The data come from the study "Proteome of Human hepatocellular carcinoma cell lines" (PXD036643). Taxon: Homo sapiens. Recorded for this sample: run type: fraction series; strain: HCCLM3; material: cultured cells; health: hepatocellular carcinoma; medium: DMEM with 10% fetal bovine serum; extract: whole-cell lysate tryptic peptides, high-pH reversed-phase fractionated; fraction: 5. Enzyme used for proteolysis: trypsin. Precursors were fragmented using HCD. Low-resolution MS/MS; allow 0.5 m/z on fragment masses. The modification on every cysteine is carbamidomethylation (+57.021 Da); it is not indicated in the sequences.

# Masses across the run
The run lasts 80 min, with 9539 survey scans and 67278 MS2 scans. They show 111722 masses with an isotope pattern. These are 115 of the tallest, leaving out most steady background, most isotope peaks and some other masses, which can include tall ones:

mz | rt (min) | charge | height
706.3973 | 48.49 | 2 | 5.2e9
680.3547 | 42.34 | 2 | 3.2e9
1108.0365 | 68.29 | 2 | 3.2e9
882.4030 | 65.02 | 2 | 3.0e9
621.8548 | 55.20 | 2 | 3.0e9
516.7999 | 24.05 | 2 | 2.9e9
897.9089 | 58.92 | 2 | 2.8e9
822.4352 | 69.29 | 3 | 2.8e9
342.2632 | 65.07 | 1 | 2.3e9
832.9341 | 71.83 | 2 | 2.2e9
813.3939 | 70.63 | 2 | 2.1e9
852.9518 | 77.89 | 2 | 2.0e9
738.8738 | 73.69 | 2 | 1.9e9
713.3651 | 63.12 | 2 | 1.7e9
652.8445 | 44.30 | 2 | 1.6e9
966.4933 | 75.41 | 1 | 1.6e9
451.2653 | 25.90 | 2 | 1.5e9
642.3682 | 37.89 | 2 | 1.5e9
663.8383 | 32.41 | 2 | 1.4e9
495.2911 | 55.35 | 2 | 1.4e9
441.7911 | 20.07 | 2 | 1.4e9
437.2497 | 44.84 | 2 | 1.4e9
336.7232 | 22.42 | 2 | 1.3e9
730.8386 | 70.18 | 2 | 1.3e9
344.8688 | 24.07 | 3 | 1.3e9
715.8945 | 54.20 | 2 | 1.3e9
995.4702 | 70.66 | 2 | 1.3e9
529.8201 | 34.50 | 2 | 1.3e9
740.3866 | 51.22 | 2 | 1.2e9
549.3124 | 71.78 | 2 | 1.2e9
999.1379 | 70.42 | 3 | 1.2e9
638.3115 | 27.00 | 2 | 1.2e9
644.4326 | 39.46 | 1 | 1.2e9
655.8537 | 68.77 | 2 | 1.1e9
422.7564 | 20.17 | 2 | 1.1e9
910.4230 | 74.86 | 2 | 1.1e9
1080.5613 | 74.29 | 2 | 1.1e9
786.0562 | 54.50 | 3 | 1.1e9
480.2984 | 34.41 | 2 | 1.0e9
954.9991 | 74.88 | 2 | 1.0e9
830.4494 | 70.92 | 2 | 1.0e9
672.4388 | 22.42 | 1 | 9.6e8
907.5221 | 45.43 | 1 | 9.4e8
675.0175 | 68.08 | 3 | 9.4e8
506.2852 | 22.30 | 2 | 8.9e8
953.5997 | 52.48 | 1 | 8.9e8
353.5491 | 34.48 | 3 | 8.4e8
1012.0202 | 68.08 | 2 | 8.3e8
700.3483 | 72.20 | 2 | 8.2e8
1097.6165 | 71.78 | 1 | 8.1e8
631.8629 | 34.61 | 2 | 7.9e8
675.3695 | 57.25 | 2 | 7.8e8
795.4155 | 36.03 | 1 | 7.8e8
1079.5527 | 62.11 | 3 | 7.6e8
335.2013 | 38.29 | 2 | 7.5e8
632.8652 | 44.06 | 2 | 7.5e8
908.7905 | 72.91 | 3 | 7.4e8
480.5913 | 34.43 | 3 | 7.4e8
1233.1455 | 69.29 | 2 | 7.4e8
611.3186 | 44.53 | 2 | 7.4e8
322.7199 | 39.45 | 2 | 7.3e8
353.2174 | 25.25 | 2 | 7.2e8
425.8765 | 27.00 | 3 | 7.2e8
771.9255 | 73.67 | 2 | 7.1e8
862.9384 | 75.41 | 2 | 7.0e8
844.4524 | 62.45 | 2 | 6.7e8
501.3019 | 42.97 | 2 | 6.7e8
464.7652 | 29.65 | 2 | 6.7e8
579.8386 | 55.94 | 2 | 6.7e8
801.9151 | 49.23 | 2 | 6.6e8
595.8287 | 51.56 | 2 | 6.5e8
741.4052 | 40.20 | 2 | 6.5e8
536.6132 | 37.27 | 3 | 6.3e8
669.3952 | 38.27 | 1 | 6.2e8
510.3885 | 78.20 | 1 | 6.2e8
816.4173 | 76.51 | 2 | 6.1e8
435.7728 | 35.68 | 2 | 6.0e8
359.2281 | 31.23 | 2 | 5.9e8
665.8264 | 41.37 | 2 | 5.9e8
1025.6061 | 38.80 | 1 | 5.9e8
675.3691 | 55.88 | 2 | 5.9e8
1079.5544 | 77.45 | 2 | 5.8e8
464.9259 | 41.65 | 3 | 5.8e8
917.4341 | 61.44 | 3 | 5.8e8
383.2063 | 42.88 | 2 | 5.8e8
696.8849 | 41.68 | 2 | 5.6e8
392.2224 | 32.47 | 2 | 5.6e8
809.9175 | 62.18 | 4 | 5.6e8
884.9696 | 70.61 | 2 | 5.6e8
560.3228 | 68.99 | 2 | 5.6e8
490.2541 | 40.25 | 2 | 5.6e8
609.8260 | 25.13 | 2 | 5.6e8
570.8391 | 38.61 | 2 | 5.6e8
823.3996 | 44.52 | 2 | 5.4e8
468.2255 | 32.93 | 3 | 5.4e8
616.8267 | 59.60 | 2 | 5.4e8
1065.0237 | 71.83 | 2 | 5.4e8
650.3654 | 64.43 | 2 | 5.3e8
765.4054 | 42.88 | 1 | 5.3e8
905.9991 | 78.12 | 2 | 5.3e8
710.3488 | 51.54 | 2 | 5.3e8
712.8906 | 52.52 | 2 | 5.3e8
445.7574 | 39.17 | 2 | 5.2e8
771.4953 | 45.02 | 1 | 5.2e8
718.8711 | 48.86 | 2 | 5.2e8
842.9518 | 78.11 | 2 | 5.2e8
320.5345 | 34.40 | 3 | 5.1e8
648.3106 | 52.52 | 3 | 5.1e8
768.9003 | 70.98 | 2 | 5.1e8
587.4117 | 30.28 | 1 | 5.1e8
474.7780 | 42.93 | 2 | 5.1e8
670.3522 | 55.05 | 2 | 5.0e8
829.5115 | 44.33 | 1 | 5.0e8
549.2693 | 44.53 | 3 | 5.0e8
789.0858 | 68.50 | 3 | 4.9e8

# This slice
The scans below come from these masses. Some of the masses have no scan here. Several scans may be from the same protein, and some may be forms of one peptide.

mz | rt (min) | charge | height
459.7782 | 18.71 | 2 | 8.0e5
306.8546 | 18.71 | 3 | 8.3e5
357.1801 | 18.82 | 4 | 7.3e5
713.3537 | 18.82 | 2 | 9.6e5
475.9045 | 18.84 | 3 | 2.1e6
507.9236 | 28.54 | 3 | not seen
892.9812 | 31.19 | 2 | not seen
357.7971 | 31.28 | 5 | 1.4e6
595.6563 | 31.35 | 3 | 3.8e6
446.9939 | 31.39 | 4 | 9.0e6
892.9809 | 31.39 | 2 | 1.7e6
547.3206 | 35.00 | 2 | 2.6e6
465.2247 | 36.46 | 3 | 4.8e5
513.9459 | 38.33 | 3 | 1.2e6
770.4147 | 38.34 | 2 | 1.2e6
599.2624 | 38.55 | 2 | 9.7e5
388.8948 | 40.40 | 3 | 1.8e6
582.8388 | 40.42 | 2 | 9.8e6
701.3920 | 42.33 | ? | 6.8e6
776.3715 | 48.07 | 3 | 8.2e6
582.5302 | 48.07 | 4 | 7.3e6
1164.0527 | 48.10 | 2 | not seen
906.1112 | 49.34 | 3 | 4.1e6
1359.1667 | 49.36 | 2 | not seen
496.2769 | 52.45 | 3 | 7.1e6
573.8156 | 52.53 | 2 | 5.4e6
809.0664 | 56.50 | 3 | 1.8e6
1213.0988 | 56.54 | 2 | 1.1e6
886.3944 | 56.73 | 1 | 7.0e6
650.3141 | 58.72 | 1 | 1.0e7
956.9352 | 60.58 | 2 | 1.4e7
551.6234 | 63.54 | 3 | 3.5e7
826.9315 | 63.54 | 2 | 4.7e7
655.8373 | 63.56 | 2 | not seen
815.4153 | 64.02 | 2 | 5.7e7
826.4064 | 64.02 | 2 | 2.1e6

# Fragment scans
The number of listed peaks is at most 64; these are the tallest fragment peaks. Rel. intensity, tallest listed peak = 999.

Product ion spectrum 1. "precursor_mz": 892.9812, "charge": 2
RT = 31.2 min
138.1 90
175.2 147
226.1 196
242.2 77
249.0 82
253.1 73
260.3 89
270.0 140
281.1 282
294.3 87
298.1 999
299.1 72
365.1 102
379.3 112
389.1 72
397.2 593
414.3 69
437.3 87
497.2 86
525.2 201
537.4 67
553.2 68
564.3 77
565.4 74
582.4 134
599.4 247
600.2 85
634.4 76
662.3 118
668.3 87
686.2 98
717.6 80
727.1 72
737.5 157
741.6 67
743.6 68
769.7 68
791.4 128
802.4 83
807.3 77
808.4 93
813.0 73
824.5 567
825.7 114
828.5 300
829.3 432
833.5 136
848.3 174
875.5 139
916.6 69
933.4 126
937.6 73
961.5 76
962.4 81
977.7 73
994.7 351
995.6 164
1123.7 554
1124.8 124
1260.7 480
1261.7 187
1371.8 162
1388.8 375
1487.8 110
Interpretation: CHVQHEGLPKPLTLR
ID confidence: near certain
From: HLA class I histocompatibility antigen, A alpha chain (HLA-A, P04439) (or a close relative)
Fragment ions: 175.2 y1; 270.0 a2; 281.1 b2-NH3; 298.1 b2; 379.3 b3-H2O; 389.1 y3; 397.2 b3; 497.2 a4; 525.2 b4; 582.4 y5-NH3; 599.4 y5; 600.2 y5 13C; 634.4 a5; 662.3 b5; 791.4 b6; 813.0 y14^2+; 824.5 y7; 825.7 y7 13C; 848.3 b7; 933.4 a8; 937.6 y8; 961.5 b8; 977.7 y9-NH3; 994.7 y9; 995.6 y9 13C; 1123.7 y10; 1124.8 y10 13C; 1260.7 y11; 1261.7 y11 13C; 1371.8 y12-NH3; 1388.8 y12; 1487.8 y13

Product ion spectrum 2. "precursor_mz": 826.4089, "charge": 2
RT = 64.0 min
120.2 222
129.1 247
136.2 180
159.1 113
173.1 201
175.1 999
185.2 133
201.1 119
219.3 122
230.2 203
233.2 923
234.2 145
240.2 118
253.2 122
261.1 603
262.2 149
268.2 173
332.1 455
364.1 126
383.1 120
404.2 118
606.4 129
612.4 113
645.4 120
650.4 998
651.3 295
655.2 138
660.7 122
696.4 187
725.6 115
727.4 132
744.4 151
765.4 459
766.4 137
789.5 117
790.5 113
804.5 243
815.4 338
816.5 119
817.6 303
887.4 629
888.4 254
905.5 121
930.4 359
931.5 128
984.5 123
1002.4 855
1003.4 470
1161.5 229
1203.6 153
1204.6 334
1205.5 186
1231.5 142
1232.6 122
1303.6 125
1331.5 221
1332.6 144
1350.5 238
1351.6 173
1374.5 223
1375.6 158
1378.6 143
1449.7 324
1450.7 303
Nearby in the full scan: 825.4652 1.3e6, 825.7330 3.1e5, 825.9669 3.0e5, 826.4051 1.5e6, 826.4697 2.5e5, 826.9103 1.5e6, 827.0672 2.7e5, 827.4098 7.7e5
Interpretation: FIAVGYVDDTQFVR plus a sodium ion in place of a proton (+21.982 Da), site not determined
ID confidence: very likely
From: HLA class I histocompatibility antigen, A alpha chain (HLA-A, P04439)
Fragment ions: 136.2 imm(Y); 175.1 y1; 233.2 a2; 261.1 b2; 332.1 b3; 404.2 y3-NH3; 650.4 y5; 651.3 b6; 696.4 y12^2+; 765.4 y6; 766.4 y6 13C; 817.6 parent-H2O^2+; 887.4 b8; 888.4 b8 13C; 984.5 b9-H2O or y8-NH3; 1002.4 b9; 1003.4 b9 13C; 1203.6 a11 or y10-H2O; 1231.5 b11; 1232.6 b11 13C; 1378.6 b12

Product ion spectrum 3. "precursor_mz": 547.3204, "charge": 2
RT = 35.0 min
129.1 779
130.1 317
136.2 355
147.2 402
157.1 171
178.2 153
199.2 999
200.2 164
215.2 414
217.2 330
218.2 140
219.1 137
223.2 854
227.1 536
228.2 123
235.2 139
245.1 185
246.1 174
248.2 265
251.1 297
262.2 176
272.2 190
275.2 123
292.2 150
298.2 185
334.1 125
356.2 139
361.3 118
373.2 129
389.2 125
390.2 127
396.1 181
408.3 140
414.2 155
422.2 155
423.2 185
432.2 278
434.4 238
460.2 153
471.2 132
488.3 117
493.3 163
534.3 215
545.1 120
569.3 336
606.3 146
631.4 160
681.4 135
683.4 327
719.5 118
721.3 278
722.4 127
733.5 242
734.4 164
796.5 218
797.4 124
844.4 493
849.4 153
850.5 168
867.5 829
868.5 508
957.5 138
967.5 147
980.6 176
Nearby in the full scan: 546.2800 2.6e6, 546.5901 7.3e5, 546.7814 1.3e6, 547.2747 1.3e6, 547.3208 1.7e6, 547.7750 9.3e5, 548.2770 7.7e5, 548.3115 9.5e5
Interpretation: LLALNHGLDK
ID confidence: near certain
From: Stromal interaction molecule 1 (STIM1, Q13586)
Fragment ions: 129.1 y1-H2O; 147.2 y1; 199.2 a2; 227.1 b2; 245.1 y2-NH3; 262.2 y2; 298.2 b3; 432.2 y4; 434.4 y8^2+; 569.3 y5; 683.4 y6; 719.5 b7; 796.5 y7; 797.4 y7 13C; 849.4 y8-H2O; 850.5 y8-NH3; 867.5 y8; 868.5 y8 13C; 980.6 y9

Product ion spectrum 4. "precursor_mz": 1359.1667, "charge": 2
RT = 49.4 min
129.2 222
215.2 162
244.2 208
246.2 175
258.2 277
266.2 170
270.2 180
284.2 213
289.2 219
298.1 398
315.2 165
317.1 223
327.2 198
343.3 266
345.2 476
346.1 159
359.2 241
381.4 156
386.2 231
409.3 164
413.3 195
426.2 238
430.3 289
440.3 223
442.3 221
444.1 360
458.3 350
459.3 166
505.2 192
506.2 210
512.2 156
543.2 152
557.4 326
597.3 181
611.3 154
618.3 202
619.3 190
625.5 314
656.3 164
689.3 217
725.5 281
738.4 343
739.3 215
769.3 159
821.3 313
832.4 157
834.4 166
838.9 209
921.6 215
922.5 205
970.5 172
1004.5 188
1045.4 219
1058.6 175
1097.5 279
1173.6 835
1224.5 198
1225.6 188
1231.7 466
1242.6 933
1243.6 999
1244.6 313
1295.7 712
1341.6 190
Interpretation: ITSGVVVCQCGLSIPSHSSELTEQK as its M+1 isotope
ID confidence: very likely
From: RPA-interacting protein (RPAIN, Q86UA6)
Fragment ions: 129.2 y1-H2O; 215.2 b2; 258.2 y2-NH3; 284.2 b3-H2O; 359.2 b4; 386.2 y3-H2O; 430.3 a5; 440.3 b5-H2O; 458.3 b5; 505.2 y4; 557.4 b6; 618.3 y5; 656.3 b7; 834.4 y7; 921.6 y8; 1058.6 y9; 1224.5 y11-H2O; 1225.6 y11-H2O 13C; 1242.6 y11

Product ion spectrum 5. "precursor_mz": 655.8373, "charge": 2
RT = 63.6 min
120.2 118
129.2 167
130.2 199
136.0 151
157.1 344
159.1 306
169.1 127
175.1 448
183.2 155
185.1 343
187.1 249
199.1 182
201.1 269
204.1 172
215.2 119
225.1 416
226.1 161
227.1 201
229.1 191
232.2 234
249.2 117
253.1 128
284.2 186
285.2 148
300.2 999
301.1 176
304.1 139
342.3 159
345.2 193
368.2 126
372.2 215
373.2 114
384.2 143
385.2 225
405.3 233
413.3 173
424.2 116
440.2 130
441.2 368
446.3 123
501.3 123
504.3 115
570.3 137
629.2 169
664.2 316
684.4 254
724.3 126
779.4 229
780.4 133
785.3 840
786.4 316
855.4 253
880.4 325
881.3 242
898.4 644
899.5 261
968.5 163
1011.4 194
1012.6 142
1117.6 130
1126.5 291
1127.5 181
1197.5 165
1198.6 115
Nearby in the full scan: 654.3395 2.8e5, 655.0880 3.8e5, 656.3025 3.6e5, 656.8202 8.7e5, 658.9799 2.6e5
Interpretation: IADLLTNEHER
ID confidence: near certain
From: Catenin delta-1 (CTNND1, O60716)
Fragment ions: 157.1 a2; 175.1 y1; 185.1 b2; 300.2 b3; 304.1 y2; 385.2 a4; 413.3 b4; 441.2 y3; 570.3 y4; 684.4 y5; 785.3 y6; 786.4 y6 13C; 898.4 y7; 899.5 y7 13C; 1011.4 y8; 1012.6 y8 13C; 1126.5 y9; 1127.5 y9 13C; 1197.5 y10; 1198.6 y10 13C

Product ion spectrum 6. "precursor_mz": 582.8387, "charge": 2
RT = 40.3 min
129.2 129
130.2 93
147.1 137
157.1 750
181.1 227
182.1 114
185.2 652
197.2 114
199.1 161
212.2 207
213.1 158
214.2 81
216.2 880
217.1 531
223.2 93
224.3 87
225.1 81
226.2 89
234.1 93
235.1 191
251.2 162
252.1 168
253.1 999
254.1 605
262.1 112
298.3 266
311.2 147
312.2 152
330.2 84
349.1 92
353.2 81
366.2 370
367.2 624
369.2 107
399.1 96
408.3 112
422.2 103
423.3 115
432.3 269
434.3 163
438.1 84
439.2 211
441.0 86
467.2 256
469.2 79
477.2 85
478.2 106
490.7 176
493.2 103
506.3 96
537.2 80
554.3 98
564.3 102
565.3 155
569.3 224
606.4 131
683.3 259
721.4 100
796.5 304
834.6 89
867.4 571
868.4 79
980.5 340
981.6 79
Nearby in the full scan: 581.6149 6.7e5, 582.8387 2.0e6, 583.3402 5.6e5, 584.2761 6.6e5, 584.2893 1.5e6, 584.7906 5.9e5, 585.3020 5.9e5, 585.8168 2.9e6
Against scan 3, the neutral mass is about 71.04 Da heavier. The peaks in common include scan 3's y2, y4, y5, y6, y7, y8, y8^2+ and y9. Shifted by that mass: that scan's b2 to 298.3 (b3 here), b3 to 369.2 (b4 here).
Interpretation: ALLALNHGLDK
ID confidence: near certain
From: Stromal interaction molecule 1 (STIM1, Q13586)
Fragment ions: 129.2 y1-H2O; 147.1 y1; 157.1 a2; 185.2 b2; 262.1 y2; 298.3 b3; 367.2 b7^2+; 369.2 b4; 432.3 y4; 434.3 y8^2+; 569.3 y5; 683.3 y6; 796.5 y7; 867.4 y8; 868.4 y8 13C; 980.5 y9; 981.6 y9 13C

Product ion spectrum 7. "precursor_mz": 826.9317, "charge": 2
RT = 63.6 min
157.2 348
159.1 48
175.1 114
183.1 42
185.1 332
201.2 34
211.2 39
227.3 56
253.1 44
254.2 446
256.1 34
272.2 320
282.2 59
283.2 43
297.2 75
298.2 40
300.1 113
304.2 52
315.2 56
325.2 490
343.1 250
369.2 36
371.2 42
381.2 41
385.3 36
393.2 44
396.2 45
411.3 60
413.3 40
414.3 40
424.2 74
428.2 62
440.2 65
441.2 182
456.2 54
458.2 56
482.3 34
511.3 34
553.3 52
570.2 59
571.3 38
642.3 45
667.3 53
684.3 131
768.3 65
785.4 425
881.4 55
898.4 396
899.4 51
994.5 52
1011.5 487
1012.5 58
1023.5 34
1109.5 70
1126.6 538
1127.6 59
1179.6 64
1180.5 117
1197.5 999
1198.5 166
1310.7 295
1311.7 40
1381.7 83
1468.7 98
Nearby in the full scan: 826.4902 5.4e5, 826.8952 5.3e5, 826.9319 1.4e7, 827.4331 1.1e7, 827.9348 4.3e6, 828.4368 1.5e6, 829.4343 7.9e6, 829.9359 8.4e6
Relative to scan 5, this peptide measures about 342.19 Da heavier. The peaks in common include that scan's y3, y4, y5, y6, y7, y8, y9 and y10. Moved by the same mass: that scan's b3 to 642.3 (b7 here).
Interpretation: ALSAIADLLTNEHER
ID confidence: near certain
From: Catenin delta-1 (CTNND1, O60716)
Fragment ions: 157.2 a2; 175.1 y1; 185.1 b2; 254.2 b3-H2O; 272.2 b3; 304.2 y2; 315.2 a4; 325.2 b4-H2O; 343.1 b4; 424.2 y3-NH3; 428.2 a5; 441.2 y3; 456.2 b5; 553.3 y4-NH3; 570.2 y4; 642.3 b7; 667.3 y5-NH3; 684.3 y5; 768.3 y6-NH3; 785.4 y6; 881.4 y7-NH3; 898.4 y7; 899.4 y7 13C; 994.5 y8-NH3; 1011.5 y8; 1012.5 y8 13C; 1109.5 y9-NH3; 1126.6 y9; 1127.6 y9 13C; 1179.6 y10-H2O; 1180.5 y10-NH3; 1197.5 y10; 1198.5 y10 13C; 1310.7 y11; 1311.7 y11 13C; 1381.7 y12; 1468.7 y13

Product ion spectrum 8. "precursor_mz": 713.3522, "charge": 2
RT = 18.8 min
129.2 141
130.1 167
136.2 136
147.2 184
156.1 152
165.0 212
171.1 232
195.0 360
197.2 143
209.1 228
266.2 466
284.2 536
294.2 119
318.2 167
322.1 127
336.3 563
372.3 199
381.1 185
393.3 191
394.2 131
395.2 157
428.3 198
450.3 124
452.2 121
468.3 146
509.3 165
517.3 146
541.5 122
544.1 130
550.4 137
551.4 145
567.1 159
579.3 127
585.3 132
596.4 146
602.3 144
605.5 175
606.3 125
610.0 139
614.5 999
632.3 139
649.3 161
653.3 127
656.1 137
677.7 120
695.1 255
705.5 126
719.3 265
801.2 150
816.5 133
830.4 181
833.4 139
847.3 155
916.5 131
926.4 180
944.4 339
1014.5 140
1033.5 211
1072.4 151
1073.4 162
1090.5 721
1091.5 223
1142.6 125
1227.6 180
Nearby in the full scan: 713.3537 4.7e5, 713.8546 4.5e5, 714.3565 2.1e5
Interpretation: VVHGWQSGYQHK
ID confidence: near certain
From: Small integral membrane protein 29 (SMIM29, Q86T20)
Fragment ions: 129.2 y1-H2O; 130.1 y1-NH3; 136.2 imm(Y); 147.2 y1; 171.1 a2; 266.2 y2-H2O; 284.2 y2; 318.2 b3-H2O; 336.3 b3; 393.3 b4; 517.3 y8^2+; 551.4 a5; 579.3 b5; 614.5 y10^2+; 632.3 y5; 719.3 y6; 830.4 y7-NH3; 833.4 b8-H2O; 1014.5 b9; 1033.5 y8; 1090.5 y9; 1091.5 y9 13C; 1142.6 b10; 1227.6 y10

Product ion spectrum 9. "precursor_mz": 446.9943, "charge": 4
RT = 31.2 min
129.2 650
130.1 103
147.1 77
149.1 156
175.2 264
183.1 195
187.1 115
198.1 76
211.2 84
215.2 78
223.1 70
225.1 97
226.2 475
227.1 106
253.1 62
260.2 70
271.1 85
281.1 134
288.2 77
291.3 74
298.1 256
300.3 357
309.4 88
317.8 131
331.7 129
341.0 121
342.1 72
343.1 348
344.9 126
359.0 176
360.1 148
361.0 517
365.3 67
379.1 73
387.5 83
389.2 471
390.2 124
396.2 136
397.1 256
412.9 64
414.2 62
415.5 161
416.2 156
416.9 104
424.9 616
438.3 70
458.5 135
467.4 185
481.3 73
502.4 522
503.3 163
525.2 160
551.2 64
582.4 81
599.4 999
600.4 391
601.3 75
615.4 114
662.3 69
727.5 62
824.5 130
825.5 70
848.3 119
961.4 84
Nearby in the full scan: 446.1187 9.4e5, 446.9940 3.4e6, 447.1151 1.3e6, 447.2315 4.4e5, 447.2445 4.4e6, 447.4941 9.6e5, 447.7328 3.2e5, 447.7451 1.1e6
Same neutral mass as scan 1, in a different charge state and at about the same time. Recurring here: that scan's b4, b5, b7, b8, y1, y3, y5 and y7.
Interpretation: CHVQHEGLPKPLTLR
ID confidence: near certain
From: HLA class I histocompatibility antigen, A alpha chain (HLA-A, P04439) (or a close relative)
Fragment ions: 175.2 y1; 271.1 y2-NH3; 288.2 y2; 298.1 b2; 300.3 y5^2+; 331.7 b5^2+; 379.1 b3-H2O; 389.2 y3; 390.2 y3 13C; 396.2 b6^2+ or b10^3+; 397.1 b3; 412.9 y7^2+; 416.2 b7-NH3^2+ or b7-H2O^2+; 424.9 b7^2+; 481.3 b8^2+; 502.4 y4; 503.3 y4 13C; 525.2 b4; 582.4 y5-NH3; 599.4 y5; 600.4 y5 13C; 662.3 b5; 727.5 y6; 824.5 y7; 825.5 y7 13C; 848.3 b7; 961.4 b8

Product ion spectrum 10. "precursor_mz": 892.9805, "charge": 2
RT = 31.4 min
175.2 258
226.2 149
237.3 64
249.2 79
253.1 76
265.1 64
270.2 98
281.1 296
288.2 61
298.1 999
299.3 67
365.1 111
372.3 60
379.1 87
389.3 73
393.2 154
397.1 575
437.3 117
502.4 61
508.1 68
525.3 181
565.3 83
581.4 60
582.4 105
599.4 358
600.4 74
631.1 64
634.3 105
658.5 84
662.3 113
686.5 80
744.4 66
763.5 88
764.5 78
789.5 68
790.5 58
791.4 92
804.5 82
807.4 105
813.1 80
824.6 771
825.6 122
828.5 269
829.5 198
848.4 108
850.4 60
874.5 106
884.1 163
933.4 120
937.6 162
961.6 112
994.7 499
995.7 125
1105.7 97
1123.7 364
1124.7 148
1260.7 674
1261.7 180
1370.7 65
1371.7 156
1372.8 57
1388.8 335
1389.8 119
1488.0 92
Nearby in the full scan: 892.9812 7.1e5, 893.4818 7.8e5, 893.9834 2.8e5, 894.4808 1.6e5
The same precursor as scan 1 and at about the same time. Shared peaks include scan 1's y7, y8, y9, y10, y11, y12, y13 and y14^2+.
Interpretation: CHVQHEGLPKPLTLR
ID confidence: near certain
From: HLA class I histocompatibility antigen, A alpha chain (HLA-A, P04439) (or a close relative)
Fragment ions: 175.2 y1; 270.2 a2; 281.1 b2-NH3; 288.2 y2; 298.1 b2; 372.3 y3-NH3; 379.1 b3-H2O; 389.3 y3; 397.1 b3; 502.4 y4; 508.1 b4-NH3; 525.3 b4; 581.4 y5-H2O; 582.4 y5-NH3; 599.4 y5; 600.4 y5 13C; 631.1 y11^2+; 634.3 a5; 662.3 b5; 744.4 y13^2+; 791.4 b6; 813.1 y14^2+; 824.6 y7; 825.6 y7 13C; 848.4 b7; 884.1 parent-H2O^2+; 937.6 y8; 961.6 b8; 994.7 y9; 995.7 y9 13C; 1105.7 y10-H2O; 1123.7 y10; 1124.7 y10 13C; 1260.7 y11; 1261.7 y11 13C; 1370.7 y12-H2O; 1371.7 y12-NH3; 1372.8 y12-NH3 13C; 1388.8 y12; 1389.8 y12 13C; 1488.0 y13

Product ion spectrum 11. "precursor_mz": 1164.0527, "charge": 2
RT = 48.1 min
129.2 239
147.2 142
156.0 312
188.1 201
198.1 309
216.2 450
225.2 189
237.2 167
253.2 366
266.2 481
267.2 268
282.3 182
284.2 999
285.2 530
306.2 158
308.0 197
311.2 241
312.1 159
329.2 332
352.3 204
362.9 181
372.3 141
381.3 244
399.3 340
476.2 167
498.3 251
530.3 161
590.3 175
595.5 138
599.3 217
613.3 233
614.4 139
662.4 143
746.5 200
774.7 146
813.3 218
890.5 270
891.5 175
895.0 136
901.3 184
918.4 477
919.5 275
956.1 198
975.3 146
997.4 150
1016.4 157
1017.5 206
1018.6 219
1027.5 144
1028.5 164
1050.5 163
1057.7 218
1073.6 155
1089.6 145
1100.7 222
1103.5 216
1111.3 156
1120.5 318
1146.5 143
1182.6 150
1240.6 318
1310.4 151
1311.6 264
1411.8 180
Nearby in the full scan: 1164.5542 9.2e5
Interpretation: NTLFGTFHVAHSSSLDDVDHK
ID confidence: near certain
From: Stromal interaction molecule 1 (STIM1, Q13586)
Fragment ions: 129.2 y1-H2O; 147.2 y1; 188.1 a2; 198.1 b2-H2O; 216.2 b2; 266.2 y2-H2O; 284.2 y2; 311.2 b3-H2O; 329.2 b3; 381.3 y3-H2O; 399.3 y3; 476.2 b4; 498.3 y4; 613.3 y5; 890.5 a8; 918.4 b8; 919.5 b8 13C; 997.4 y9-H2O; 1017.5 b9

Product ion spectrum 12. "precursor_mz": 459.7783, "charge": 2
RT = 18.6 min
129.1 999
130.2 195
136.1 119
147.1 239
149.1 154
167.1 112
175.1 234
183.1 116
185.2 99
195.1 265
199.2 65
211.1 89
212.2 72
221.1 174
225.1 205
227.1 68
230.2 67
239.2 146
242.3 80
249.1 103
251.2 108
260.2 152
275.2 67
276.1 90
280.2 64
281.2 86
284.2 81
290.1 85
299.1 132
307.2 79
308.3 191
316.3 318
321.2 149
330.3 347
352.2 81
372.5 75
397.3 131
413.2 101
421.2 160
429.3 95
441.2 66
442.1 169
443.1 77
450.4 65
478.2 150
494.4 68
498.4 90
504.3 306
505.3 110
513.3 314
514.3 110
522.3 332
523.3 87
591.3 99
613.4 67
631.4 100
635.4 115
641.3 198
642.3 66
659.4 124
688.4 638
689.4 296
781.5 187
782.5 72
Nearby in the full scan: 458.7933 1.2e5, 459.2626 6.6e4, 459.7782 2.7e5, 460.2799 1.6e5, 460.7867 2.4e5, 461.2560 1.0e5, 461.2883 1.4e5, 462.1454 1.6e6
Interpretation: HGILTHLK
ID confidence: near certain
From: Methionine synthase reductase (MTRR, Q9UBK8)
Fragment ions: 129.1 y1-H2O; 147.1 y1; 167.1 a2; 195.1 b2; 260.2 y2; 280.2 a3; 290.1 b3-H2O; 308.3 b3; 330.3 b6^2+; 397.3 y3; 421.2 b4; 494.4 a5; 498.4 y4; 504.3 b5-H2O; 505.3 b5-H2O 13C; 522.3 b5; 523.3 b5 13C; 641.3 b6-H2O; 642.3 b6-H2O 13C; 659.4 b6; 781.5 y7; 782.5 y7 13C

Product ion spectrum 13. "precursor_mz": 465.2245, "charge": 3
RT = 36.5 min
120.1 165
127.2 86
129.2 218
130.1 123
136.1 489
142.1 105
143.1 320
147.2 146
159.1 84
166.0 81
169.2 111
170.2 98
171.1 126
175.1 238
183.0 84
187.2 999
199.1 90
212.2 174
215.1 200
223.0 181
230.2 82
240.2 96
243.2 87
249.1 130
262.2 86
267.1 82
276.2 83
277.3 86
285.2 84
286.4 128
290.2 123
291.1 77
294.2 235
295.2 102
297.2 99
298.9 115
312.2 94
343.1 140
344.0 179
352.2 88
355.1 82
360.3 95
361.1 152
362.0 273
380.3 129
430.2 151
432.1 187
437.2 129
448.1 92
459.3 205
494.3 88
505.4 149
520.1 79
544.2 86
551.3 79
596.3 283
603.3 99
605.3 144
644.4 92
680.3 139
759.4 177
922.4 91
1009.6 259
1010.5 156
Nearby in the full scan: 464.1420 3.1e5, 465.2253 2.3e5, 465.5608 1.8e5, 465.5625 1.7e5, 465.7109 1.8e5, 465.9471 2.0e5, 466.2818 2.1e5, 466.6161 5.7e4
Interpretation: DVAVSYYHFHR
ID confidence: near certain
From: Sulfotransferase 1A3 (SULT1A3, P0DMM9)
Fragment ions: 120.1 imm(F); 136.1 imm(Y); 175.1 y1; 187.2 a2; 215.1 b2; 230.2 y3^2+; 294.2 y2-H2O; 312.2 y2; 380.3 y5^2+; 505.4 y7^2+; 596.3 y4; 759.4 y5; 922.4 y6; 1009.6 y7; 1010.5 y7 13C

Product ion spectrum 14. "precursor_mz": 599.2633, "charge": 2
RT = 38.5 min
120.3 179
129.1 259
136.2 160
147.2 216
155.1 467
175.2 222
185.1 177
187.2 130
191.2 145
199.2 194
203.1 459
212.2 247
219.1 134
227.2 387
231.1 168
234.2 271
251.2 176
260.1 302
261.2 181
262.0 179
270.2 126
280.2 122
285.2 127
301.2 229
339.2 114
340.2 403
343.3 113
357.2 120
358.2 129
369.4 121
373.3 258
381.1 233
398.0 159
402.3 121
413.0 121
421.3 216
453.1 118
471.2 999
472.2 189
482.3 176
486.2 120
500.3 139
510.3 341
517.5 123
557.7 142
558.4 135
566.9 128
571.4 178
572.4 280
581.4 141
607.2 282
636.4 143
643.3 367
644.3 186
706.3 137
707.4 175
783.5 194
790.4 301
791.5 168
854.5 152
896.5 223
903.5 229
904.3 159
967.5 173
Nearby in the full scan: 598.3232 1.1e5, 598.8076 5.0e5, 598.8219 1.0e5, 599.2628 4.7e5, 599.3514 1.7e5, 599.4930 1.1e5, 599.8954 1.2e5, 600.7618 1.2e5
Interpretation: VMTCVWCNK
ID confidence: very likely
From: Probable E3 ubiquitin-protein ligase HERC1 (HERC1, Q15751)
Fragment ions: 129.1 y1-H2O; 147.2 y1; 203.1 a2; 231.1 b2; 421.3 y3; 607.2 y4; 706.3 y5; 967.5 y7

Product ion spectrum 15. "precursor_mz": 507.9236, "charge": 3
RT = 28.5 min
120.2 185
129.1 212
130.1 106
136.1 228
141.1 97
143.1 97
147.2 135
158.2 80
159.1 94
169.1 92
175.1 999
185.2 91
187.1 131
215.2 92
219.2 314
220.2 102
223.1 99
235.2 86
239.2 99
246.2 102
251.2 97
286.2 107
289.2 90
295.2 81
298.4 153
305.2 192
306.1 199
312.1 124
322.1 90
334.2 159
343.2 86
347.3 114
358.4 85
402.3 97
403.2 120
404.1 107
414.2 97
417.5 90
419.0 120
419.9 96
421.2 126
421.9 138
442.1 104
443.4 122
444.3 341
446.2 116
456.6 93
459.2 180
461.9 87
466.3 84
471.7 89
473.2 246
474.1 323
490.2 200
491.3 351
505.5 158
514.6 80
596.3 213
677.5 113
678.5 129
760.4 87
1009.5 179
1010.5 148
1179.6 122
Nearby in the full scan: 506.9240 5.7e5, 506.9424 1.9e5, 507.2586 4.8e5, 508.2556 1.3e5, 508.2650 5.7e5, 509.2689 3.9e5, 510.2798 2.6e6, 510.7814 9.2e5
Compared with scan 13, the neutral mass is about 128.10 Da heavier. The peaks in common include that scan's y1, y2, y4, y7 and y7^2+. Moved by the same mass: scan 13's b2 to 343.2 (b3 here).
Interpretation: KDVAVSYYHFHR
ID confidence: near certain
From: Sulfotransferase 1A3 (SULT1A3, P0DMM9)
Fragment ions: 120.2 imm(F); 136.1 imm(Y); 175.1 y1; 295.2 y2-NH3; 312.1 y2; 343.2 b3; 414.2 b4; 459.2 y3; 461.9 y6^2+; 505.5 y7^2+; 596.3 y4; 1009.5 y7; 1179.6 y9

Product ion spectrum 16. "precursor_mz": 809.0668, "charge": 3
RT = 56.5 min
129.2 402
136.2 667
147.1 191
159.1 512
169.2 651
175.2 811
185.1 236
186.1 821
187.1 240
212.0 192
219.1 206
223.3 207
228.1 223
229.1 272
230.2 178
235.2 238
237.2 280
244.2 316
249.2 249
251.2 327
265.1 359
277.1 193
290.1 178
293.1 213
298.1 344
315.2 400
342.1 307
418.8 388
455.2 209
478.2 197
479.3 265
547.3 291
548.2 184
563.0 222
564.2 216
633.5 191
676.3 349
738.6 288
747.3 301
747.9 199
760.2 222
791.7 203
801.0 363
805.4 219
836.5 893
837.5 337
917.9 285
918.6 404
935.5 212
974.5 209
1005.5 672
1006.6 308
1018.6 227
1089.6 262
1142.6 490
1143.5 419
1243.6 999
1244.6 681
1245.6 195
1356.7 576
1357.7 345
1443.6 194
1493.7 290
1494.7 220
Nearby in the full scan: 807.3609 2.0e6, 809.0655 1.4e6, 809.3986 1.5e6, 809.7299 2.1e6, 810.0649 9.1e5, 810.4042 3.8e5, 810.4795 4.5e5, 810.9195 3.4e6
Interpretation: GQEYINNIHLTHSLEECLVR
ID confidence: near certain
From: E3 ubiquitin-protein ligase XIAP (XIAP, P98170)
Fragment ions: 136.2 imm(Y); 175.2 y1; 186.1 b2; 298.1 b3-NH3; 315.2 b3; 478.2 b4; 547.3 y4; 633.5 b11-H2O^2+; 676.3 y5; 738.6 y12-H2O^2+; 747.3 y12^2+; 805.4 y6; 917.9 y15^2+; 918.6 y7; 974.5 y16^2+; 1005.5 y8; 1006.6 y8 13C; 1142.6 y9; 1143.5 y9 13C; 1243.6 y10; 1244.6 y10 13C; 1356.7 y11; 1357.7 y11 13C; 1493.7 y12; 1494.7 y12 13C

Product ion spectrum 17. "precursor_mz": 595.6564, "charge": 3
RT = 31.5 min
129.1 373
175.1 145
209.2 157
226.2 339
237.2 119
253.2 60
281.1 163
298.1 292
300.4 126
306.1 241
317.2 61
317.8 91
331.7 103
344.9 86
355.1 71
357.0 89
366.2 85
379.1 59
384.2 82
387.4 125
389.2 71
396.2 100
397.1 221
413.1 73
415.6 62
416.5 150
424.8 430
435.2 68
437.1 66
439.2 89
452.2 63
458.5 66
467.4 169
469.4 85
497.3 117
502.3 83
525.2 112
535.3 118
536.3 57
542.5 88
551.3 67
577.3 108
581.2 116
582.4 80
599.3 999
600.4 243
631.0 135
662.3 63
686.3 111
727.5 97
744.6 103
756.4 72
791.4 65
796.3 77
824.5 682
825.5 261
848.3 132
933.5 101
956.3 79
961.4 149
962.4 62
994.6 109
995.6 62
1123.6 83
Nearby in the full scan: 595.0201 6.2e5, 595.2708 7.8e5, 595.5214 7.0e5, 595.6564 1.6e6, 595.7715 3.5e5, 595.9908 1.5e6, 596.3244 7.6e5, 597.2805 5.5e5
The same neutral mass as scan 1, in a different charge state and at about the same time. The peaks in common include that scan's b7, b8, y1, y3, y5, y7, y9 and y10.
Interpretation: CHVQHEGLPKPLTLR
ID confidence: near certain
From: HLA class I histocompatibility antigen, A alpha chain (HLA-A, P04439) (or a close relative)
Fragment ions: 175.1 y1; 298.1 b2; 300.4 y5^2+; 331.7 b5^2+; 379.1 b3-H2O; 389.2 y3; 396.2 b6^2+ or b10^3+; 397.1 b3; 413.1 y7^2+; 424.8 b7^2+; 469.4 y8^2+; 502.3 y4; 525.2 b4; 542.5 y14^3+; 599.3 y5; 600.4 y5 13C; 631.0 y11^2+; 662.3 b5; 727.5 y6; 744.6 y13^2+; 791.4 b6; 824.5 y7; 825.5 y7 13C; 848.3 b7; 961.4 b8; 962.4 b8 13C; 994.6 y9; 995.6 y9 13C; 1123.6 y10

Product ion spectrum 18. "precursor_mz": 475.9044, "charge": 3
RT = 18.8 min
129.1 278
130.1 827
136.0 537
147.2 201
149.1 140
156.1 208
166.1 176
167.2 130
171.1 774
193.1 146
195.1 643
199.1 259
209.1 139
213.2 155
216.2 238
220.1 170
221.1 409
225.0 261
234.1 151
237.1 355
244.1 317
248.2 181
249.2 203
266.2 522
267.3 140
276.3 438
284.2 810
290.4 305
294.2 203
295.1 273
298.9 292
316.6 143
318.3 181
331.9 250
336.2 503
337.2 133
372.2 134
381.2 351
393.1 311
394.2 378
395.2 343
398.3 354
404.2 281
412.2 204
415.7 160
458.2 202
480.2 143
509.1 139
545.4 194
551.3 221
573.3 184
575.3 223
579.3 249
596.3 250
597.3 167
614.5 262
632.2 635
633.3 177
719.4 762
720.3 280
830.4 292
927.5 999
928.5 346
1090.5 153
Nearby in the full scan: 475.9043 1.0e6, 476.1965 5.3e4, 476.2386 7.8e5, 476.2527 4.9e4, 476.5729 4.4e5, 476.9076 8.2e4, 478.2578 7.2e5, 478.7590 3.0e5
Same neutral mass as scan 8, in a different charge state and at about the same time. Shared peaks include scan 8's b4, b5, y1, y2, y5, y6, y9 and y10^2+.
Interpretation: VVHGWQSGYQHK
ID confidence: near certain
From: Small integral membrane protein 29 (SMIM29, Q86T20)
Fragment ions: 129.1 y1-H2O; 130.1 y1-NH3; 136.0 imm(Y); 147.2 y1; 171.1 a2; 199.1 b2; 266.2 y2-H2O; 284.2 y2; 290.4 b5^2+; 316.6 y5^2+; 318.3 b3-H2O; 336.2 b3; 393.1 b4; 394.2 y3-H2O; 412.2 y3; 551.3 a5; 575.3 y4; 579.3 b5; 614.5 y10^2+; 632.2 y5; 633.3 y5 13C; 719.4 y6; 720.3 y6 13C; 1090.5 y9

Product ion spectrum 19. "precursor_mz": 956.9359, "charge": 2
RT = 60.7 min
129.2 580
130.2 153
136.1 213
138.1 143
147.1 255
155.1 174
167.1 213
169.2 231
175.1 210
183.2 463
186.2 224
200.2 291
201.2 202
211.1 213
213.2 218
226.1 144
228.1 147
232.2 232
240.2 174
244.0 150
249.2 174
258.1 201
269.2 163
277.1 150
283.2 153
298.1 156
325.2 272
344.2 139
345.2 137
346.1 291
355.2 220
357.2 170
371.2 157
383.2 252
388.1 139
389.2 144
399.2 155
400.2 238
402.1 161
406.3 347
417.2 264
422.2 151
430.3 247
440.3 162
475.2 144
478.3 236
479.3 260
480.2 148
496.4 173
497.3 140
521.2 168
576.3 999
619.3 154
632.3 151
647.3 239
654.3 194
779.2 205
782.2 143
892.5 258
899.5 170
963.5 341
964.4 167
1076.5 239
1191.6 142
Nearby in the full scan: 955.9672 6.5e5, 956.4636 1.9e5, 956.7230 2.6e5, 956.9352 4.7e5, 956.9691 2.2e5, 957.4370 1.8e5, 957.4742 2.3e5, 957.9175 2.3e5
Interpretation: ACNAVGQMATDFAPGFQK
ID confidence: very likely
From: Importin-5 (IPO5, O00410)
Fragment ions: 129.2 y1-H2O; 147.1 y1; 232.2 b2; 258.1 y2-NH3; 346.1 b3; 389.2 a4; 399.2 b4-H2O; 400.2 b4-NH3; 417.2 b4; 422.2 y3; 479.3 y4; 576.3 y5; 647.3 y6; 892.5 y8-NH3

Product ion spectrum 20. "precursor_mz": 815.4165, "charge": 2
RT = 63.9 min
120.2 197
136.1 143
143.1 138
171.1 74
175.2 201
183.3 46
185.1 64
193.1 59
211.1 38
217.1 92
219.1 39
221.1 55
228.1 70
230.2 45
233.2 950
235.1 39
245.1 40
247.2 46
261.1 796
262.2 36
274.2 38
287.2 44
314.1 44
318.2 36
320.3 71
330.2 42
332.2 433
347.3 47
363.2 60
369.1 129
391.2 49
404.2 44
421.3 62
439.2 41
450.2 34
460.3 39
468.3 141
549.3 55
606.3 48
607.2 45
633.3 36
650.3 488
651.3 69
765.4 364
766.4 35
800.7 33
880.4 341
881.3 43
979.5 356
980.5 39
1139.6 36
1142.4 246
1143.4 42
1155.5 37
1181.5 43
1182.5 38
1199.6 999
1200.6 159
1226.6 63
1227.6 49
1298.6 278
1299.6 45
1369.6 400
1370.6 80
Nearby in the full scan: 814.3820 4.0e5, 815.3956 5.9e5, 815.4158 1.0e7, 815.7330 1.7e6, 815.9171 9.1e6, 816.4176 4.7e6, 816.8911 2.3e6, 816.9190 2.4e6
Against scan 2, the neutral mass is about 21.98 Da lighter. Recurring here: that scan's b2, b3, b6, y1, y5 and y6. Moved by the same mass: that scan's b9 to 980.5.
Interpretation: FIAVGYVDDTQFVR
ID confidence: near certain
From: HLA class I histocompatibility antigen, A alpha chain (HLA-A, P04439)
Fragment ions: 136.1 imm(Y); 175.2 y1; 233.2 a2; 261.1 b2; 274.2 y2; 314.1 b3-H2O; 332.2 b3; 404.2 y3-NH3; 421.3 y3; 460.3 a5; 549.3 y4; 650.3 y5; 651.3 b6; 765.4 y6; 766.4 y6 13C; 880.4 y7; 881.3 y7 13C; 979.5 y8; 980.5 b9; 1142.4 y9; 1143.4 y9 13C; 1181.5 y10-H2O; 1199.6 y10; 1200.6 y10 13C; 1298.6 y11; 1299.6 y11 13C; 1369.6 y12; 1370.6 y12 13C

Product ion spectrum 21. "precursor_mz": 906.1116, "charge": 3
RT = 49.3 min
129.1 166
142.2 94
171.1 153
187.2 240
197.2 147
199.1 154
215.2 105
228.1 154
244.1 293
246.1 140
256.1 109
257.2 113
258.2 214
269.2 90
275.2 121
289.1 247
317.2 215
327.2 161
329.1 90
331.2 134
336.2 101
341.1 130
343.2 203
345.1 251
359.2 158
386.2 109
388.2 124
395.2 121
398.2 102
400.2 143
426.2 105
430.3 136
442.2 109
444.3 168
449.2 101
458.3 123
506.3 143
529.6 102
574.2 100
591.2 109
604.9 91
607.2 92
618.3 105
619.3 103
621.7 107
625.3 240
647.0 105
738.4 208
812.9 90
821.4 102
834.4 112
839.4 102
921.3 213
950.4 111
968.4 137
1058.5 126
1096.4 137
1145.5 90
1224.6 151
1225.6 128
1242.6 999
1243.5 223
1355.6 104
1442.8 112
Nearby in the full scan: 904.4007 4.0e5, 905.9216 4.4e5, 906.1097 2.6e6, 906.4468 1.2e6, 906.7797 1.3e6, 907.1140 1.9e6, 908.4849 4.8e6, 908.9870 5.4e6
Interpretation: ITSGVVVCQCGLSIPSHSSELTEQK
ID confidence: near certain
From: RPA-interacting protein (RPAIN, Q86UA6)
Fragment ions: 187.2 a2; 215.2 b2; 257.2 y2-H2O; 258.2 y2-NH3; 275.2 y2; 331.2 a4; 341.1 b4-H2O; 359.2 b4; 386.2 y3-H2O; 430.3 a5; 458.3 b5; 618.3 y5; 834.4 y7; 921.3 y8; 1058.5 y9; 1145.5 y10; 1224.6 y11-H2O; 1225.6 y11-H2O 13C; 1242.6 y11; 1243.5 y11 13C; 1355.6 y12; 1442.8 y13

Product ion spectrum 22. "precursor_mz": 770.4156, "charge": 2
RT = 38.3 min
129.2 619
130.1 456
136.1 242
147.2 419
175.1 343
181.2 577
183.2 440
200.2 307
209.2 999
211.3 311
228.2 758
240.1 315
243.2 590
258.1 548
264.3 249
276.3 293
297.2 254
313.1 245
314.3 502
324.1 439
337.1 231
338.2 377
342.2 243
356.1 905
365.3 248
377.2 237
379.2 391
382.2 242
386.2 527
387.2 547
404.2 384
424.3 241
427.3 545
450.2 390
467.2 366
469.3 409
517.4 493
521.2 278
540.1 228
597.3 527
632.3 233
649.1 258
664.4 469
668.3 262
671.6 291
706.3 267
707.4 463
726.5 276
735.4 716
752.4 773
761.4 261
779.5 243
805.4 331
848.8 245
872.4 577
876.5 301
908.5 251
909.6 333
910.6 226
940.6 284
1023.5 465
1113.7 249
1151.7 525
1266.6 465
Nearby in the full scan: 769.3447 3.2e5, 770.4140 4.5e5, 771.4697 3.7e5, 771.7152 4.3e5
Interpretation: INQALQHAFIQEK
ID confidence: near certain
From: Serine/threonine-protein kinase PRP4 homolog (PRP4K, Q13523)
Fragment ions: 129.2 y1-H2O; 147.2 y1; 200.2 a2; 228.2 b2; 276.3 y2; 338.2 b3-H2O; 356.1 b3; 404.2 y3; 427.3 b4; 517.4 y4; 664.4 y5; 668.3 b6; 735.4 y6; 761.4 parent-H2O^2+; 805.4 b7; 872.4 y7; 876.5 b8; 1023.5 b9; 1113.7 y9

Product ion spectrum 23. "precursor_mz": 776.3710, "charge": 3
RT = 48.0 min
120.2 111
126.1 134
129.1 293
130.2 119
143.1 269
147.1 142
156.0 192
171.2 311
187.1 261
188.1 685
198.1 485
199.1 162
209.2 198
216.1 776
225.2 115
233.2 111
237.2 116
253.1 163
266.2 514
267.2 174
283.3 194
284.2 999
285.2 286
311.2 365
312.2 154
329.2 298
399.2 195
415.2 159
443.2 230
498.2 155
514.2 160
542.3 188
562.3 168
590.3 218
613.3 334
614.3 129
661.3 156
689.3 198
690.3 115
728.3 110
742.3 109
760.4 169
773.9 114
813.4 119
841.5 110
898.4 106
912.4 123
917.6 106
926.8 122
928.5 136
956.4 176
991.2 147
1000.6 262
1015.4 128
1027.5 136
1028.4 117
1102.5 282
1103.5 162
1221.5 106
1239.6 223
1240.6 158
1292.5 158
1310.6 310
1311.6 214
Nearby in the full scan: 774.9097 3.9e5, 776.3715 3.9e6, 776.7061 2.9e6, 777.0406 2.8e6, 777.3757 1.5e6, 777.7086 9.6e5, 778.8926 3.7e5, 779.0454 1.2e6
The same neutral mass as scan 11, in a different charge state and at about the same time. Shared peaks include that scan's b2, b3, y1, y2, y3, y4 and y5.
Interpretation: NTLFGTFHVAHSSSLDDVDHK
ID confidence: near certain
From: Stromal interaction molecule 1 (STIM1, Q13586)
Fragment ions: 120.2 imm(F); 129.1 y1-H2O; 147.1 y1; 188.1 a2; 198.1 b2-H2O; 216.1 b2; 266.2 y2-H2O; 284.2 y2; 311.2 b3-H2O; 329.2 b3; 399.2 y3; 498.2 y4; 613.3 y5; 614.3 y5 13C; 728.3 y6; 773.9 y14^2+; 841.5 y7; 917.6 y17-H2O^2+; 926.8 y17^2+; 928.5 y8; 1015.4 y9; 1102.5 y10; 1103.5 y10 13C; 1221.5 y11-H2O; 1239.6 y11; 1240.6 y11 13C; 1310.6 y12; 1311.6 y12 13C

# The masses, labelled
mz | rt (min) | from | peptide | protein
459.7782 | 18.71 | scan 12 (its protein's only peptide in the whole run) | HGILTHLK | MTRR (rests on one peptide)
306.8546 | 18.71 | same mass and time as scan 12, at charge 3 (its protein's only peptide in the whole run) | HGILTHLK | MTRR (rests on one peptide)
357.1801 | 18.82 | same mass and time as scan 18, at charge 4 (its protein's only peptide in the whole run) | VVHGWQSGYQHK | SMIM29 (rests on one peptide)
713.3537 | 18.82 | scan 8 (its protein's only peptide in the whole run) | VVHGWQSGYQHK | SMIM29 (rests on one peptide)
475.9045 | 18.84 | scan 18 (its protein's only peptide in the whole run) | VVHGWQSGYQHK | SMIM29 (rests on one peptide)
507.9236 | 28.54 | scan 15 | KDVAVSYYHFHR | SULT1A3
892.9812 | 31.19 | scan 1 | CHVQHEGLPKPLTLR | HLA-A (or a close relative)
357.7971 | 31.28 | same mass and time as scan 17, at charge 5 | CHVQHEGLPKPLTLR | HLA-A (or a close relative)
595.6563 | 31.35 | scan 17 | CHVQHEGLPKPLTLR | HLA-A (or a close relative)
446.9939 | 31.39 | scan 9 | CHVQHEGLPKPLTLR | HLA-A (or a close relative)
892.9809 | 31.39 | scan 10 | CHVQHEGLPKPLTLR | HLA-A (or a close relative)
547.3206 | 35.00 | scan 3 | LLALNHGLDK | STIM1
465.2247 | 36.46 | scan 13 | DVAVSYYHFHR | SULT1A3
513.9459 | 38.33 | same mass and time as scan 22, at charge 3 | INQALQHAFIQEK | PRP4K
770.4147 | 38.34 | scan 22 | INQALQHAFIQEK | PRP4K
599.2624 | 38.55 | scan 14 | VMTCVWCNK | HERC1
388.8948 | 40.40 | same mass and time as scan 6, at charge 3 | ALLALNHGLDK | STIM1
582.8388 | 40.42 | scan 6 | ALLALNHGLDK | STIM1
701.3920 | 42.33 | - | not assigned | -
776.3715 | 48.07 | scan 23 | NTLFGTFHVAHSSSLDDVDHK | STIM1
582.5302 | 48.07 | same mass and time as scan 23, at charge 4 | NTLFGTFHVAHSSSLDDVDHK | STIM1
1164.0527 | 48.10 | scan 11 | NTLFGTFHVAHSSSLDDVDHK | STIM1
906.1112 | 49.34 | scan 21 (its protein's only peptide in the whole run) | ITSGVVVCQCGLSIPSHSSELTEQK | RPAIN (rests on one peptide)
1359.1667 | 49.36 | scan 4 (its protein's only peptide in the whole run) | ITSGVVVCQCGLSIPSHSSELTEQK as its M+1 isotope | RPAIN (rests on one peptide)
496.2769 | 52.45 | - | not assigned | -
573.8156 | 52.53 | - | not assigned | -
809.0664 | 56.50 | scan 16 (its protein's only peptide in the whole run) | GQEYINNIHLTHSLEECLVR | XIAP (rests on one peptide)
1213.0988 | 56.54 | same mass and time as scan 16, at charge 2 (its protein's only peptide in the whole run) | GQEYINNIHLTHSLEECLVR | XIAP (rests on one peptide)
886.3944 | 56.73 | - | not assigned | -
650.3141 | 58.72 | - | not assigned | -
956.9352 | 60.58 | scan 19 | ACNAVGQMATDFAPGFQK | IPO5
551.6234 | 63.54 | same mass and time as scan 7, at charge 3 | ALSAIADLLTNEHER | CTNND1
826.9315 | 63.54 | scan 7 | ALSAIADLLTNEHER | CTNND1
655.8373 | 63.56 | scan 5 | IADLLTNEHER | CTNND1
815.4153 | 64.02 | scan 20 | FIAVGYVDDTQFVR | HLA-A
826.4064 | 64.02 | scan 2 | FIAVGYVDDTQFVR + a sodium ion in place of a proton (+21.982 Da) (site open) | HLA-A

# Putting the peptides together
- Scans 1, 2, 9, 10, 17 and 20: 2 peptides of HLA class I histocompatibility antigen, A alpha chain (HLA-A, P04439). These scans cover residues 46-59 and 283-297 of its 365 residues. 1 of the peptides could also come from a close relative.
- Scans 3, 6, 11 and 23: 3 peptides of Stromal interaction molecule 1 (STIM1, Q13586). These scans cover residues 388-408 and 582-592 of its 685 residues.
- Scans 5 and 7: 2 peptides of Catenin delta-1 (CTNND1, O60716). These scans cover residues 711-725 of its 968 residues.
- Scans 13 and 15: 2 peptides of Sulfotransferase 1A3 (SULT1A3, P0DMM9). These scans cover residues 133-144 of its 295 residues.